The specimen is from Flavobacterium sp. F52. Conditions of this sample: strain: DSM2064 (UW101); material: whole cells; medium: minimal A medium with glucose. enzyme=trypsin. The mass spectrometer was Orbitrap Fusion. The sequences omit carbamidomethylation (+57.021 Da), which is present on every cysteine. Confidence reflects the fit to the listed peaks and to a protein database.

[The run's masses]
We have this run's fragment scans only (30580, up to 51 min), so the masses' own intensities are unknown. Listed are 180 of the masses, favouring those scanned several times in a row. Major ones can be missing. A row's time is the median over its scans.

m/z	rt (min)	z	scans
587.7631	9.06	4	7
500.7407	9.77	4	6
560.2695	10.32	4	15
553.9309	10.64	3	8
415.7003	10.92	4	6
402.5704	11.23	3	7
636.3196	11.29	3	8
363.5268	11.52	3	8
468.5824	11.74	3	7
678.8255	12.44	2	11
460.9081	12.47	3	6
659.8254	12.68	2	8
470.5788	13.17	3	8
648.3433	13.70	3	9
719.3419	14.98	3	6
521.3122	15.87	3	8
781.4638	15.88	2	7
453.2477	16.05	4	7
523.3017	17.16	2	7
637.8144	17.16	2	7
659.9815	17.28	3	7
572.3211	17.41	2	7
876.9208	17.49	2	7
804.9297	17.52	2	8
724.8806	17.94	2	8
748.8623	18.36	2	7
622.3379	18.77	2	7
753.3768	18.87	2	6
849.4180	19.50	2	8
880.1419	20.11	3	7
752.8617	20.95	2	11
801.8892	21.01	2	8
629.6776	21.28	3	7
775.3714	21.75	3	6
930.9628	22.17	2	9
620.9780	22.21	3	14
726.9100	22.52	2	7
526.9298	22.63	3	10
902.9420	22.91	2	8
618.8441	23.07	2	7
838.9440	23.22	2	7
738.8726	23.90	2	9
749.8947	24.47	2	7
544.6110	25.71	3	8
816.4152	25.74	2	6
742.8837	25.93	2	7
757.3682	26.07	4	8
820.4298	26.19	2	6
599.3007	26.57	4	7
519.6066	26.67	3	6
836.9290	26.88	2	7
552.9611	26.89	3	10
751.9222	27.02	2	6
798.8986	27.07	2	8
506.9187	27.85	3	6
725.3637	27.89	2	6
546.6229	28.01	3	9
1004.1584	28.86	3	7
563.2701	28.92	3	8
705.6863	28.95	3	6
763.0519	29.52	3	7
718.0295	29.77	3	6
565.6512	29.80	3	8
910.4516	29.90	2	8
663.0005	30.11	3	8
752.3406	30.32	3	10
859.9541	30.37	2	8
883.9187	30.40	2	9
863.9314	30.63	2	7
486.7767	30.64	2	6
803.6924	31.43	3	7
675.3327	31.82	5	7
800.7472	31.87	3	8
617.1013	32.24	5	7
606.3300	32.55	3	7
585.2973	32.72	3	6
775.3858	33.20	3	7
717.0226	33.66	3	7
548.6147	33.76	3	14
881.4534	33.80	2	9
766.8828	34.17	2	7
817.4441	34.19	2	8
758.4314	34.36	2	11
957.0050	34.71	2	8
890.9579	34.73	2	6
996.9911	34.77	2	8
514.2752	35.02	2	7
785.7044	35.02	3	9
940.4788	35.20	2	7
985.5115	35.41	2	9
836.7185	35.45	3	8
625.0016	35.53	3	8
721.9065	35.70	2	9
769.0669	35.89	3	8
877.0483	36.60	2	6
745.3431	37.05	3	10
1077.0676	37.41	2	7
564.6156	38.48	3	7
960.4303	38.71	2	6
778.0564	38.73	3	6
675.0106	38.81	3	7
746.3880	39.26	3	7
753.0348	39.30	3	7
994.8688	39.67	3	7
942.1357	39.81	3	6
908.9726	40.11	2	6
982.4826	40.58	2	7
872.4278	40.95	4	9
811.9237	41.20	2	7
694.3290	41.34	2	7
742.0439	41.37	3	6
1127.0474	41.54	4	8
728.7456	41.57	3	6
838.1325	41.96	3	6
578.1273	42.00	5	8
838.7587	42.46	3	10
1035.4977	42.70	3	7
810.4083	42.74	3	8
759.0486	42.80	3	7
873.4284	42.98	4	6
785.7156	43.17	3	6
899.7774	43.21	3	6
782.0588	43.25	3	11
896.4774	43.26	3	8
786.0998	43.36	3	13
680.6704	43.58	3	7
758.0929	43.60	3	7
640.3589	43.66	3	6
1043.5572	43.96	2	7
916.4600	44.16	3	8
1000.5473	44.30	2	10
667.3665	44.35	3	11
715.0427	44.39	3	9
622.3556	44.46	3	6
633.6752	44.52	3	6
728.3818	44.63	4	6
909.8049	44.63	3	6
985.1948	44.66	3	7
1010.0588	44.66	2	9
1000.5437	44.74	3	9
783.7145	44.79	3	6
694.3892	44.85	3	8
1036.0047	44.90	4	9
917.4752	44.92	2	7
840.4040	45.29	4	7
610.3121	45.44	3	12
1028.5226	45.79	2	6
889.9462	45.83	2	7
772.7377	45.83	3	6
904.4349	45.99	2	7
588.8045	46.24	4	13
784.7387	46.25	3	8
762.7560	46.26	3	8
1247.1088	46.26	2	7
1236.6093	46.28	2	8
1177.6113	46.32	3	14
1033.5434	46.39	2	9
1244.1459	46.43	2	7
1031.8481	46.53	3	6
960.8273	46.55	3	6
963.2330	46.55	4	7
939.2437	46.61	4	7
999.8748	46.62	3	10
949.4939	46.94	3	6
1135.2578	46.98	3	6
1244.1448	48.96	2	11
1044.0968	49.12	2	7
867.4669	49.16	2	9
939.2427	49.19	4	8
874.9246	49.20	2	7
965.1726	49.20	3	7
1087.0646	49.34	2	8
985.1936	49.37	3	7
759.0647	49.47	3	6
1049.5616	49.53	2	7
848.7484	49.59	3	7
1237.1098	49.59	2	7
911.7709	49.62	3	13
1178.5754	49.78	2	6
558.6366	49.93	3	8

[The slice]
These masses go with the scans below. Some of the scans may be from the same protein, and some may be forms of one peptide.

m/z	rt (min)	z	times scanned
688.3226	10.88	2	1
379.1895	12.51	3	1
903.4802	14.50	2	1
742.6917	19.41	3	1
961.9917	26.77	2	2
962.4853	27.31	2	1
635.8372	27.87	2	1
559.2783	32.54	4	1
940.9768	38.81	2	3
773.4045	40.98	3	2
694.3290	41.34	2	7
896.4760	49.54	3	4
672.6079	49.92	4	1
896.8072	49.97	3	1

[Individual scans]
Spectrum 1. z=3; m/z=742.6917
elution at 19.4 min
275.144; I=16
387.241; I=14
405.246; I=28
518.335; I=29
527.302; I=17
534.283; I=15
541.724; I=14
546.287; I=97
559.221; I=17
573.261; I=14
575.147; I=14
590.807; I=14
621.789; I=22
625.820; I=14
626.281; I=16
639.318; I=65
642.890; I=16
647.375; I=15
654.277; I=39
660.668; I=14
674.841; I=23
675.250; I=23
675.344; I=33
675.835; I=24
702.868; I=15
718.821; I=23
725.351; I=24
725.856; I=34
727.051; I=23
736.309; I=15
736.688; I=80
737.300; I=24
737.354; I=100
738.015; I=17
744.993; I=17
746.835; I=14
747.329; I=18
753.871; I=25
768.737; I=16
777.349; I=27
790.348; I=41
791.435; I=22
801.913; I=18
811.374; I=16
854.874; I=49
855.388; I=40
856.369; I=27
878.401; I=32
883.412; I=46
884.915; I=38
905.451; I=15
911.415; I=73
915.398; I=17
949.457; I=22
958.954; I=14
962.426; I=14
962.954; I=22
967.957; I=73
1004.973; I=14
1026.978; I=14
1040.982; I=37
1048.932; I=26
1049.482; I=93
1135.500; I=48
Putative IDs:
1. KYILESGKGN(deam)GEATGGSDWQK (prob. 98%)
Protein: Tryptophan 2 3-dioxygenase (Vermilion)-like protein (NU08_1718, A0A444W0I1, Flavobacterium anhuiense)
Assignments: 546.287 is b10^2+ | 1049.482 is y20^2+ | 736.688 is prec-18^3+ | 911.415 is y18^2+ | 967.957 is y19^2+ | 639.318 is b12^2+ | 854.874 is y17^2+ | 1135.500 is y11 | 883.412 is b18^2+ | 790.348 is y16^2+ | 654.277 is y13^2+ | 1040.982 is y20-17^2+ | 725.856 is b14^2+ iso1 | 675.344 is b13^2+ iso1 | 878.401 is y8 | 518.335 is b4 | 405.246 is b3 | 777.349 is y7 | 753.871 is b15^2+ | 725.351 is b14^2+ | 674.841 is b13^2+ | 791.435 is b7 | 275.144 is b2-17 | 647.375 is b5 | 387.241 is b3-18 | 746.835 is y15^2+ | 958.954 is y19-18^2+

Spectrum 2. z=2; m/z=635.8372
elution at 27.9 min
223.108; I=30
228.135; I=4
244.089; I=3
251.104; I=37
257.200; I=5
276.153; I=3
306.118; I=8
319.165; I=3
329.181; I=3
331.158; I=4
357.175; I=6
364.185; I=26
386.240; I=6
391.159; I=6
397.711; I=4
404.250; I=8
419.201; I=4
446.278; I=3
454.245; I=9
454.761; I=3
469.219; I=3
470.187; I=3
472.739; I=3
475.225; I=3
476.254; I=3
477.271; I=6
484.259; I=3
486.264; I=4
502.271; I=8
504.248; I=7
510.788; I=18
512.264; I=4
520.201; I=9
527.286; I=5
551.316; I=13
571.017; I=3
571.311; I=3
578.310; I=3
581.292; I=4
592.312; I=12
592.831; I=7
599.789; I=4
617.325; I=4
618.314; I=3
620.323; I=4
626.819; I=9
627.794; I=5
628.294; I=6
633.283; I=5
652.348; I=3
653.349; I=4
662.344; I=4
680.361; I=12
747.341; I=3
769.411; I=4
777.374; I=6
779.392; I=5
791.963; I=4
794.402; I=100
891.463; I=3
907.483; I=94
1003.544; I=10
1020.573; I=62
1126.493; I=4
Putative IDs:
1. SYLLNEFEKK (prob. 99%)
Protein: Tryptophan 2 3-dioxygenase (Vermilion)-like protein (NU08_1718, A0A444W0I1, Flavobacterium anhuiense)
Assignments: 794.402 is y6 | 907.483 is y7 | 1020.573 is y8 | 251.104 is b2 | 223.108 is a2 | 364.185 is b3 | 510.788 is y8^2+ | 551.316 is y4 | 592.312 is y9^2+ | 680.361 is y5 | 1003.544 is y8-17 | 454.245 is y7^2+ | 520.201 is int NEFE | 404.250 is y3 | 502.271 is y8-17^2+ | 504.248 is int LNEF | 777.374 is y6-17 | 386.240 is y3-18 | 477.271 is b4 | 357.175 is int LNE | 391.159 is int NEF | 662.344 is y5-18 | 397.711 is y6^2+ | 228.135 is int LN

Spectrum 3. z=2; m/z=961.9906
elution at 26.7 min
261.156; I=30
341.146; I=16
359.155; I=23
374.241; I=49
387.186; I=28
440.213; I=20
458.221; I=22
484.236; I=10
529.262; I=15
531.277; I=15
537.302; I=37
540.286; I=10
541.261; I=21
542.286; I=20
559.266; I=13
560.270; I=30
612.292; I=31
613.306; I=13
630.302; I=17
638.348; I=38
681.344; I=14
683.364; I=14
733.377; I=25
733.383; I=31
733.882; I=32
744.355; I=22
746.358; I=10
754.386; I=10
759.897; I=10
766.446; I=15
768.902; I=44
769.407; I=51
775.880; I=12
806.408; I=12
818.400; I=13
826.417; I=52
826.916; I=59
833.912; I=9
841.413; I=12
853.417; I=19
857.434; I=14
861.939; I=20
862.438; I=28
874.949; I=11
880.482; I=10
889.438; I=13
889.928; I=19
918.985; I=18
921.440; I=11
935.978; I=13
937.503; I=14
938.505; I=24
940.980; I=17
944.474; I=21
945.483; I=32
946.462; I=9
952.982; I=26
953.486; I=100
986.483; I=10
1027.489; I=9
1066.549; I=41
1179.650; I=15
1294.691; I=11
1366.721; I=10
Putative IDs:
1. SLADATANLEGNKTYLNK (prob. 99%)
Assignments: 953.486 is prec-17^2+ | 826.916 is y15^2+ iso1 | 826.417 is y15^2+ | 769.407 is y14^2+ iso1 | 374.241 is y3 | 768.902 is y14^2+ | 1066.549 is y9 | 638.348 is y5 | 537.302 is y4 | 733.882 is y13^2+ iso1 | 612.292 is b7-18 | 733.383 is y13^2+ | 261.156 is y2 | 862.438 is y16^2+ iso1 | 387.186 is b4 | 952.982 is prec-18^2+ | 359.155 is int ADAT | 458.221 is b5 | 744.355 is b8 | 541.261 is b6-18 | 861.939 is y16^2+ | 440.213 is b5-18 | 853.417 is y16-17^2+ | 630.302 is b7 | 766.446 is y6 | 531.277 is a6 | 1179.650 is y10 | 857.434 is b9 | 937.503 is y8 | 559.266 is b6 | 759.897 is y14-18^2+ | 986.483 is b10 | 880.482 is y7

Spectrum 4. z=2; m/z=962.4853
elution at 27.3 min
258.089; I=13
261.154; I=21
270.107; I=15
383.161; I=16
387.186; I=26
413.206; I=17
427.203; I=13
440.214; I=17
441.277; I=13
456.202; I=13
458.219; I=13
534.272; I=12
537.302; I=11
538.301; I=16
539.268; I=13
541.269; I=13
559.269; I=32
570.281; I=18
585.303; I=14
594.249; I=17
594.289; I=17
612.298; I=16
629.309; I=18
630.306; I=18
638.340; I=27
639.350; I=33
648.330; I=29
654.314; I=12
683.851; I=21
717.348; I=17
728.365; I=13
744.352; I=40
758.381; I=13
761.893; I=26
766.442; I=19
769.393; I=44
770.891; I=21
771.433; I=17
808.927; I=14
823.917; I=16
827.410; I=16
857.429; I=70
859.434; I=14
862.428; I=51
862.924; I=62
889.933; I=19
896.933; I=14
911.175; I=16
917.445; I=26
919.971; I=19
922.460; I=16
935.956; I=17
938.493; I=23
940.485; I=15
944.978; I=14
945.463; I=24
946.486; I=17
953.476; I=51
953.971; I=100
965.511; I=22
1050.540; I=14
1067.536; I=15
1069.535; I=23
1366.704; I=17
Against scan 3, this peptide measures about 0.99 Da heavier. Recurring here: that scan's b6, b7, b8, b9, y2, y4, y5 and y6. Shifted by that mass, divided by the ion's charge: that scan's y8 to 938.493, y9 to 1067.536, y14^2+ to 769.393, y16^2+ to 862.428.
Putative IDs:
1. SLADATANLEGN(deam)KTYLNK (prob. 98%)
Assignments: 953.971 is prec-17^2+ | 857.429 is b9 | 862.924 is y16^2+ iso1 | 862.428 is y16^2+ | 953.476 is prec-18^2+ | 769.393 is y14^2+ | 744.352 is b8 | 559.269 is b6 | 638.340 is y5 | 387.186 is b4 | 938.493 is y8 | 261.154 is y2 | 766.442 is y6 | 630.306 is b7 | 440.214 is b5-18 | 612.298 is b7-18 | 1067.536 is y9 | 458.219 is b5 | 534.272 is y9^2+ | 537.302 is y4

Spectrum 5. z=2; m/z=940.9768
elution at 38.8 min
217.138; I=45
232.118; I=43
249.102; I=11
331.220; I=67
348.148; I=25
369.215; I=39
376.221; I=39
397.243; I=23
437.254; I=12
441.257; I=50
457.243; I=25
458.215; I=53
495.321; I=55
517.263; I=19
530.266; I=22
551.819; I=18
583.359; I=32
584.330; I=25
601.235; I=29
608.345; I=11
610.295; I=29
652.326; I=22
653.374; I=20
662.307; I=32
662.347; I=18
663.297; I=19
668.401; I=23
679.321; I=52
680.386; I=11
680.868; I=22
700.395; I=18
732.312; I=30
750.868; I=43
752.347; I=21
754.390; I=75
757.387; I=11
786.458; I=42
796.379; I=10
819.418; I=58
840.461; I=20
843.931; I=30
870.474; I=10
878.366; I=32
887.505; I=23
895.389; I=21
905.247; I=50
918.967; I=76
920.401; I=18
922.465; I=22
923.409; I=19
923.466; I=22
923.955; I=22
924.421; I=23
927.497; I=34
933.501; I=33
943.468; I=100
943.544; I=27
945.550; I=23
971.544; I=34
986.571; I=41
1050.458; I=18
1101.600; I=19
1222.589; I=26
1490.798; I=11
Putative IDs:
1. MIEFASTDVINLTDRR (prob. 90%)
Protein: Tryptophan 2 3-dioxygenase (Vermilion)-like protein (NU08_1718, A0A444W0I1, Flavobacterium anhuiense)
Assignments: 754.390 is y13^2+ | 331.220 is y2 | 679.321 is b6 | 217.138 is a2 | 986.571 is y8 | 887.505 is y7 | 530.266 is y4-17 | 680.868 is y12^2+ | 895.389 is b8 | 1101.600 is y9 | 757.387 is y6-17 | 870.474 is y7-17

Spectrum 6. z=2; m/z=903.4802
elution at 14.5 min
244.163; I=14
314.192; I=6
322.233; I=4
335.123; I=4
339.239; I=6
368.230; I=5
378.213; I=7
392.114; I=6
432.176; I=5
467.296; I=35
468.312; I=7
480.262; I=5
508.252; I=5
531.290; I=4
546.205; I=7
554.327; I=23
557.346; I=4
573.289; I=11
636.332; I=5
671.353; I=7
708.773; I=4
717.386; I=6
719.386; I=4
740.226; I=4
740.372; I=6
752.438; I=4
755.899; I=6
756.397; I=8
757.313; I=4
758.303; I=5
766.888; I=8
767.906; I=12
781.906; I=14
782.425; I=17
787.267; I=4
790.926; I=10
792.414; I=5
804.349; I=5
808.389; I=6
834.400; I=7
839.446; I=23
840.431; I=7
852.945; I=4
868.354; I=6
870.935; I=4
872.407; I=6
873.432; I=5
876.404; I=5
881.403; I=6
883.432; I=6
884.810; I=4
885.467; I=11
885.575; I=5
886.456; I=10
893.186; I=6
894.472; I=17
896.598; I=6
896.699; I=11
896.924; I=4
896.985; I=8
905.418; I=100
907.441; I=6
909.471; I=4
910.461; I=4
Putative IDs:
1. KPAAVSPEEPVKAEEPK (prob. 99%)
Assignments: 467.296 is b5 | 554.327 is b6 | 839.446 is y16^2+ | 894.472 is prec-18^2+ | 244.163 is y2 | 781.906 is b15^2+ | 573.289 is y5 | 790.926 is y15^2+ | 717.386 is b14^2+ | 368.230 is b4 | 909.471 is b9

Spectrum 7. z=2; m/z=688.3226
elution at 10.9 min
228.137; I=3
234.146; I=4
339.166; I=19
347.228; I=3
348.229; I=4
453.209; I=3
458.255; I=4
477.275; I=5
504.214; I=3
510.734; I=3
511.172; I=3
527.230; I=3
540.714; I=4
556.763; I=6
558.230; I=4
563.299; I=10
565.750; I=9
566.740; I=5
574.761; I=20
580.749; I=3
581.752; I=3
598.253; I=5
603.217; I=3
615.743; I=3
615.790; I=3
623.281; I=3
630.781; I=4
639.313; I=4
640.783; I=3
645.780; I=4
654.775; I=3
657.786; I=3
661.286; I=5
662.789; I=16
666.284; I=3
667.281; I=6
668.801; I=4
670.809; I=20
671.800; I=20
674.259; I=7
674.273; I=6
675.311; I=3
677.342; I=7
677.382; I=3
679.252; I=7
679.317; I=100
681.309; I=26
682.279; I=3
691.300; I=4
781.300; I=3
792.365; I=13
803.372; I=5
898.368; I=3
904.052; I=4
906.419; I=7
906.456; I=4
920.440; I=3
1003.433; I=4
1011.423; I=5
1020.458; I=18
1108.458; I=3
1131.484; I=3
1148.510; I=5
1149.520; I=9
Putative IDs:
1. QVQNNDNSEISK (prob. 99%)
Assignments: 679.317 is prec-18^2+ | 574.761 is y10^2+ | 339.166 is b3-17 | 1020.458 is y9 | 792.365 is y7 | 563.299 is y5 | 565.750 is y10-18^2+ | 906.419 is y8 | 677.342 is y6 | 1011.423 is b9-18 | 1148.510 is y10 | 458.255 is y4-18 | 1003.433 is y9-17 | 234.146 is y2 | 510.734 is y9^2+ | 347.228 is y3 | 453.209 is b4-17 | 615.790 is y11-17^2+ | 682.279 is b6-17 | 228.137 is b2 | 1131.484 is y10-17

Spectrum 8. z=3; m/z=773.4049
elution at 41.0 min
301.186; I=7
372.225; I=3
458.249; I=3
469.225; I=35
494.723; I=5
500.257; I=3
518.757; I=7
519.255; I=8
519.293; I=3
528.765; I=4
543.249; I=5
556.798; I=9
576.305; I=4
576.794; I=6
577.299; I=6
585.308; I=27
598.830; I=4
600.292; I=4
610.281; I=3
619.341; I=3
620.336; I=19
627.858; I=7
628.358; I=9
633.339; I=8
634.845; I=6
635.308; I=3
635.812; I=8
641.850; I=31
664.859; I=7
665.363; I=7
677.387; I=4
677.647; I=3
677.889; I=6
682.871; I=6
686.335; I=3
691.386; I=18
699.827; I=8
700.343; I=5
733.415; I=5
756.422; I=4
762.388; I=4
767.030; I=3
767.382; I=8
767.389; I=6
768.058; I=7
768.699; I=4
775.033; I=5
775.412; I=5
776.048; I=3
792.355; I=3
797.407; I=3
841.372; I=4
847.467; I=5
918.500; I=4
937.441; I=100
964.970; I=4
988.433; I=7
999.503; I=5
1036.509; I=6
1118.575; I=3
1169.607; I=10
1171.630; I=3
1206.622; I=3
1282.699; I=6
Putative IDs:
1. KSEIANLENLGLVPMVNEYGK (prob. 90%)
Assignments: 937.441 is y8 | 469.225 is y8^2+ | 641.850 is b12^2+ | 585.308 is b11^2+ | 691.386 is b13^2+ | 1169.607 is b11 | 556.798 is b10^2+ | 633.339 is b12-17^2+ | 519.255 is y9^2+ iso1 | 518.757 is y9^2+ | 682.871 is b13-17^2+ | 1036.509 is y9 | 577.299 is b11-17^2+ iso1 | 576.794 is b11-17^2+ | 1282.699 is b12 | 999.503 is b9 | 576.305 is b11-18^2+ | 756.422 is b7 | 610.281 is y5 | 1206.622 is y11 | 500.257 is b9^2+

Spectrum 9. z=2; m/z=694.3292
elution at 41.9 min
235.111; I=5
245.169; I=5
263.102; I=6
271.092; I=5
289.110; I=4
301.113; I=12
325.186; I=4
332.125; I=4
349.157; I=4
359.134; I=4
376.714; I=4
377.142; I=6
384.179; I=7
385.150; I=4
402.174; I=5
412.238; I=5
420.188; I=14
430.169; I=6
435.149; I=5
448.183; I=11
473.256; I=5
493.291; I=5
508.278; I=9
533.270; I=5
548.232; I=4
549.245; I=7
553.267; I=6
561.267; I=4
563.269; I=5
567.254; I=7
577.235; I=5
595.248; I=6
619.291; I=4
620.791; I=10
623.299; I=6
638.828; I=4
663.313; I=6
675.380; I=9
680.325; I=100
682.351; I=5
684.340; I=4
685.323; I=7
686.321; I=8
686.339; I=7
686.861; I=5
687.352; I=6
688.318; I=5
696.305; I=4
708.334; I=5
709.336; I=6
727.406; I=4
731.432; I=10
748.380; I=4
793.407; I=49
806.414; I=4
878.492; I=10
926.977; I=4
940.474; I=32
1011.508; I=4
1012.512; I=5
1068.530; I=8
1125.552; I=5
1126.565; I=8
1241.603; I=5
Putative IDs:
1. FDGGAFLGDFDVK (prob. 99%)
Assignments: 680.325 is y6 | 793.407 is y7 | 940.474 is y8 | 420.188 is a5 | 301.113 is int DGGA | 448.183 is b5 | 620.791 is y12^2+ | 508.278 is y4 | 1068.530 is y10 | 567.254 is a6 | 685.323 is prec-18^2+ | 263.102 is b2 | 377.142 is b4 | 430.169 is b5-18 | 623.299 is y5 | 595.248 is b6 | 1125.552 is y11 | 708.334 is b7 | 235.111 is a2 | 577.235 is b6-18 | 1012.512 is y9 iso1 | 435.149 is int GDFD | 1011.508 is y9 | 359.134 is b4-18

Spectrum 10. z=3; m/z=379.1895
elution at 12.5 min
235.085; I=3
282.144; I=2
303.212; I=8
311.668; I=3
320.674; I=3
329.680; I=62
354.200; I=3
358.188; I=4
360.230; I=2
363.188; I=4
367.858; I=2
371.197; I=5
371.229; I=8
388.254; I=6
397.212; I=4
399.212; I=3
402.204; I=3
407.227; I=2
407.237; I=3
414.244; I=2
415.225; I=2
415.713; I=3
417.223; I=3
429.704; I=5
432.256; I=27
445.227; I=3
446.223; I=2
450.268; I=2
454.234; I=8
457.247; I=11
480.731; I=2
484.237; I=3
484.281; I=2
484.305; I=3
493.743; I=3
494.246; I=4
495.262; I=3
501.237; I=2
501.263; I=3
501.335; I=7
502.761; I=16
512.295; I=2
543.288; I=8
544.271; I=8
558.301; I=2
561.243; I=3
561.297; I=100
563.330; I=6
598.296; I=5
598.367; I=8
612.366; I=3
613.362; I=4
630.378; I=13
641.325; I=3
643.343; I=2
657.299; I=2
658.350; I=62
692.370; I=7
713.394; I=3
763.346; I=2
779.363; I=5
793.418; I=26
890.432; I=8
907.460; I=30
Putative IDs:
1. MPNTERPYK (prob. 99%)
Assignments: 907.460 is y7 | 793.418 is y6 | 502.761 is y8^2+ | 454.234 is y7^2+ | 890.432 is y7-17 | 692.370 is y5 | 563.330 is y4 | 598.296 is int PNTER | 494.246 is y8-17^2+ | 397.212 is y6^2+ | 445.227 is y7-18^2+ | 417.223 is int RPY | 501.237 is int NTER | 407.227 is y3

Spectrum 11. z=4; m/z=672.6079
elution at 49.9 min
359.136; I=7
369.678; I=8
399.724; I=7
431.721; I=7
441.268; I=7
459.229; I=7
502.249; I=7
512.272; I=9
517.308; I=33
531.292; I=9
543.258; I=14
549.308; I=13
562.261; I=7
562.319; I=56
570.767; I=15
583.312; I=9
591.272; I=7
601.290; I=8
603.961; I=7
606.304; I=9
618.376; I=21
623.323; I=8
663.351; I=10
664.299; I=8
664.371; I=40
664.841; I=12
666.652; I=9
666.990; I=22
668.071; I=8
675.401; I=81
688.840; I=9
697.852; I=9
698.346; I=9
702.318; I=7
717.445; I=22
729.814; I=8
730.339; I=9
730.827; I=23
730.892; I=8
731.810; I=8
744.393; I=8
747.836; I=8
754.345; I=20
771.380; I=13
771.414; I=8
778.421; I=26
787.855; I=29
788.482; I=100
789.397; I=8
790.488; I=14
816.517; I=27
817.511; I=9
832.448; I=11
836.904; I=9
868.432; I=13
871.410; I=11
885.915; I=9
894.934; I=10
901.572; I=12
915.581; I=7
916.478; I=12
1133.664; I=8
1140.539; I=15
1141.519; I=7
Putative IDs:
1. VIVESTGEAHISSTFNNIIISLTNK (prob. 90%)
Assignments: 788.482 is y7 | 675.401 is y6 | 562.319 is y5 | 868.432 is b9-18 | 901.572 is y8 | 836.904 is b16^2+ | 441.268 is b4

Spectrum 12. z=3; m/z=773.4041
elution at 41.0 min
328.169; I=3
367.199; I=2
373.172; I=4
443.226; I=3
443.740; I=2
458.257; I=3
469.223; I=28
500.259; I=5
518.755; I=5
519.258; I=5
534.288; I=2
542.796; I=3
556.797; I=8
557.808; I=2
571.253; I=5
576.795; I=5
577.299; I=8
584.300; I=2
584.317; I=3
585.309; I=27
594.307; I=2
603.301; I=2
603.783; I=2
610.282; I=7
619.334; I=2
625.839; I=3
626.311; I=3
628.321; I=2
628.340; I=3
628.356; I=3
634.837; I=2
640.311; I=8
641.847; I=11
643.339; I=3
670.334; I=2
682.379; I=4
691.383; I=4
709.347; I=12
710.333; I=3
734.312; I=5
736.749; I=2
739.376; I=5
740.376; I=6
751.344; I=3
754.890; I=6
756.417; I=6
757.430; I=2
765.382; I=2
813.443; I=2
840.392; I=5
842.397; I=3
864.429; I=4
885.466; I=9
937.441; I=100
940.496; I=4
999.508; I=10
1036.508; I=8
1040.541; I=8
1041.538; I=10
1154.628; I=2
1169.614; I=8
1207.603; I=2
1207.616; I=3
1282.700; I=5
The same precursor as scan 8 and at about the same time. Shared peaks include that scan's b12, b12^2+, b13^2+, y5, y8, y8^2+, y9 and y9^2+.
Putative IDs:
1. KSEIANLENLGLVPMVNEYGK (prob. 99%)
Assignments: 937.441 is y8 | 469.223 is y8^2+ | 585.309 is b11^2+ | 709.347 is y6 | 641.847 is b12^2+ | 999.508 is b9 | 885.466 is b8 | 556.797 is b10^2+ | 1036.508 is y9 | 1169.614 is b11 | 610.282 is y5 | 756.417 is b7 | 519.258 is y9^2+ iso1 | 1282.700 is b12 | 518.755 is y9^2+ | 840.392 is y7 | 576.795 is b11-17^2+ | 571.253 is int PMVNE | 500.259 is b9^2+ | 734.312 is int PMVNEY | 691.383 is b13^2+ | 682.379 is b13-18^2+ | 626.311 is b6-17 | 328.169 is int VPM | 643.339 is b6 | 458.257 is b4 | 367.199 is y3

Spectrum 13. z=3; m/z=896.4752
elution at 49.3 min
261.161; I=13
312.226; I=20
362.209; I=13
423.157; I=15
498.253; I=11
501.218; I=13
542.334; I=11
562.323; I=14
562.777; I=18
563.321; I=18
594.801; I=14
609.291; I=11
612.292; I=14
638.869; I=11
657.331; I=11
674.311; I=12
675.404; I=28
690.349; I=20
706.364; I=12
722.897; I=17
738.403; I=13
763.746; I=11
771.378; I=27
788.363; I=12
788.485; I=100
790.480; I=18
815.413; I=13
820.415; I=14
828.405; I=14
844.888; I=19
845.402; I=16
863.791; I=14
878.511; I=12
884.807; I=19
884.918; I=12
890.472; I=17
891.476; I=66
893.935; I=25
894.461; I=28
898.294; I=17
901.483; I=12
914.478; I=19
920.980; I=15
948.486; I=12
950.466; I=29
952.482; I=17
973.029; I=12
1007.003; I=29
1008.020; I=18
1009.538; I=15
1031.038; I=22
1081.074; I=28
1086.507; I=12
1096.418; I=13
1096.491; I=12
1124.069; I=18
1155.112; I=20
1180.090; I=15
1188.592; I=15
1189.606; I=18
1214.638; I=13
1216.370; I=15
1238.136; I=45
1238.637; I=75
Same neutral mass as scan 11, in a different charge state. Recurring here: that scan's y5, y6 and y7.
Putative IDs:
1. VIVESTGEAHISSTFNNIIISLTNK (prob. 90%)
Assignments: 788.485 is y7 | 1238.637 is y23^2+ iso1 | 1238.136 is y23^2+ | 950.466 is b18^2+ | 1007.003 is b19^2+ | 675.404 is y6 | 893.935 is b17^2+ | 1155.112 is b22-17^2+ | 312.226 is b3 | 1124.069 is y21^2+ | 890.472 is prec-18^3+ | 1180.090 is y22-17^2+ | 1188.592 is y22^2+ | 562.323 is y5 | 828.405 is b16-17^2+ | 815.413 is b8 | 362.209 is y3 | 706.364 is b14^2+ | 884.918 is b17-18^2+ | 901.483 is y16^2+ | 638.869 is y11^2+

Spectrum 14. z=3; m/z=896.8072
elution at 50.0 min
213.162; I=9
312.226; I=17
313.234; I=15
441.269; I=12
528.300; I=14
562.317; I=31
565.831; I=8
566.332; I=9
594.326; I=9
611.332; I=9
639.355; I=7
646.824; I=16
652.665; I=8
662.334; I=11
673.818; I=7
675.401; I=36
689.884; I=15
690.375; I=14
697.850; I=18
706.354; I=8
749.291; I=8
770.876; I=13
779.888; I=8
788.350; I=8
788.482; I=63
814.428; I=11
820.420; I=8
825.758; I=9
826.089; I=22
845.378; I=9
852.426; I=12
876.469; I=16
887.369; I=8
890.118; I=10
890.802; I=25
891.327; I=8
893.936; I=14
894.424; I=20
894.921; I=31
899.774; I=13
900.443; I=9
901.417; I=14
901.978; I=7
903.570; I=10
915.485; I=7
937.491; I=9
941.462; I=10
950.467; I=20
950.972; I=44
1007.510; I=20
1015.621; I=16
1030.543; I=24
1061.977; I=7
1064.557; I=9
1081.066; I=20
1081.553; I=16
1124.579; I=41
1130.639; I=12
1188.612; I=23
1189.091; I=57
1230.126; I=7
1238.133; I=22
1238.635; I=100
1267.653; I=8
Relative to scan 13, the neutral mass is about 1.00 Da heavier. Shared peaks include that scan's b3, b14^2+, y5, y6 and y7. Moved by the same mass, divided by the ion's charge: scan 13's b17^2+ to 894.424, b18^2+ to 950.972, b19^2+ to 1007.510, y11^2+ to 639.355, y16^2+ to 901.978.
Putative IDs:
1. VIVESTGEAHISSTFN(deam)NIIISLTNK (prob. 95%)
Assignments: 1238.635 is y23^2+ | 788.482 is y7 | 1189.091 is y22^2+ | 950.972 is b18^2+ | 1124.579 is y21^2+ | 675.401 is y6 | 562.317 is y5 | 894.921 is b17^2+ iso1 | 890.802 is prec-18^3+ | 1030.543 is y19^2+ | 826.089 is y23^3+ | 894.424 is b17^2+ | 1081.066 is y20^2+ | 1007.510 is b19^2+ | 312.226 is b3 | 646.824 is b13-18^2+ | 1015.621 is y9 | 689.884 is y12^2+ | 528.300 is b5 | 770.876 is b15-18^2+ | 441.269 is b4 | 1130.639 is y10 | 611.332 is b6-18 | 213.162 is b2 | 566.332 is y10^2+ iso1 | 937.491 is y17^2+ | 706.354 is b14^2+ | 565.831 is y10^2+ | 779.888 is b15^2+ | 901.978 is y16^2+ | 1230.126 is y23-17^2+ | 639.355 is y11^2+

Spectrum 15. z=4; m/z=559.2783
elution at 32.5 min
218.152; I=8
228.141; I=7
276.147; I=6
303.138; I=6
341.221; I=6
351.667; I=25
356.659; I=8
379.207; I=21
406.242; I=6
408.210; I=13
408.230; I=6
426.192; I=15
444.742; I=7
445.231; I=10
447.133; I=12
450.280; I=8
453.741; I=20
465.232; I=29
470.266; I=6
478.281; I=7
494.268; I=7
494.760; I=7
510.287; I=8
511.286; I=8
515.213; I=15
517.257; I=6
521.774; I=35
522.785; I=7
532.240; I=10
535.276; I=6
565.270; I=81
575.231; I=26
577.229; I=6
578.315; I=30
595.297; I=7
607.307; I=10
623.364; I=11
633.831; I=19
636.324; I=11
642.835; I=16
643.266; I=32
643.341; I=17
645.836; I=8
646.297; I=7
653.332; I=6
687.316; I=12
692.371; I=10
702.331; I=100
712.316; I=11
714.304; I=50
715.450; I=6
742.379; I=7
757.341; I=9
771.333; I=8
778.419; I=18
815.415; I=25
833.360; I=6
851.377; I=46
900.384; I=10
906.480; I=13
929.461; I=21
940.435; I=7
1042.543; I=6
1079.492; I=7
Putative IDs:
1. YLKSDEDVEILNIHGEGFR (prob. 99%)
Assignments: 702.331 is y6 | 565.270 is y5 | 851.377 is b7 | 521.774 is y9^2+ | 578.315 is y10^2+ | 465.232 is y8^2+ | 351.667 is y6^2+ | 815.415 is y7 | 379.207 is y3 | 929.461 is y8 | 633.831 is y11-18^2+ | 643.341 is y11^2+ iso1 | 642.835 is y11^2+ | 426.192 is b7^2+ | 408.210 is y7^2+ | 447.133 is int SDED | 692.371 is y12^2+ | 607.307 is b5 | 1079.492 is b9 | 833.360 is b7-18 | 1042.543 is y9 | 653.332 is b11^2+

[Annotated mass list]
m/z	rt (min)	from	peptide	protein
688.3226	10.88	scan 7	QVQNNDNSEISK	-
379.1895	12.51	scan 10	MPNTERPYK	-
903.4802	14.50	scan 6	KPAAVSPEEPVKAEEPK	-
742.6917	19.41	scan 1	KYILESGKGN(deam)GEATGGSDWQK	Tryptophan 2 3-dioxygenase (Vermilion)-like protein (A0A444W0I1)
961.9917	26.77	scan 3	SLADATANLEGNKTYLNK	-
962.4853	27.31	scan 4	SLADATANLEGN(deam)KTYLNK	-
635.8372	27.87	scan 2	SYLLNEFEKK	Tryptophan 2 3-dioxygenase (Vermilion)-like protein (A0A444W0I1)
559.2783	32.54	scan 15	YLKSDEDVEILNIHGEGFR	-
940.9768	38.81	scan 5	MIEFASTDVINLTDRR	Tryptophan 2 3-dioxygenase (Vermilion)-like protein (A0A444W0I1)
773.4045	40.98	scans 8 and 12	KSEIANLENLGLVPMVNEYGK	-
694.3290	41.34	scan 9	FDGGAFLGDFDVK	-
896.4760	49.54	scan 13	VIVESTGEAHISSTFNNIIISLTNK	-
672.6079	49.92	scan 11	VIVESTGEAHISSTFNNIIISLTNK	-
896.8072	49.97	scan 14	VIVESTGEAHISSTFN(deam)NIIISLTNK	-

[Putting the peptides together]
- Scans 1, 2 and 5: 3 peptides of Tryptophan 2 3-dioxygenase (Vermilion)-like protein (NU08_1718, A0A444W0I1, Flavobacterium anhuiense). These scans cover residues 147-162, 195-204 and 263-283 of its 313 residues.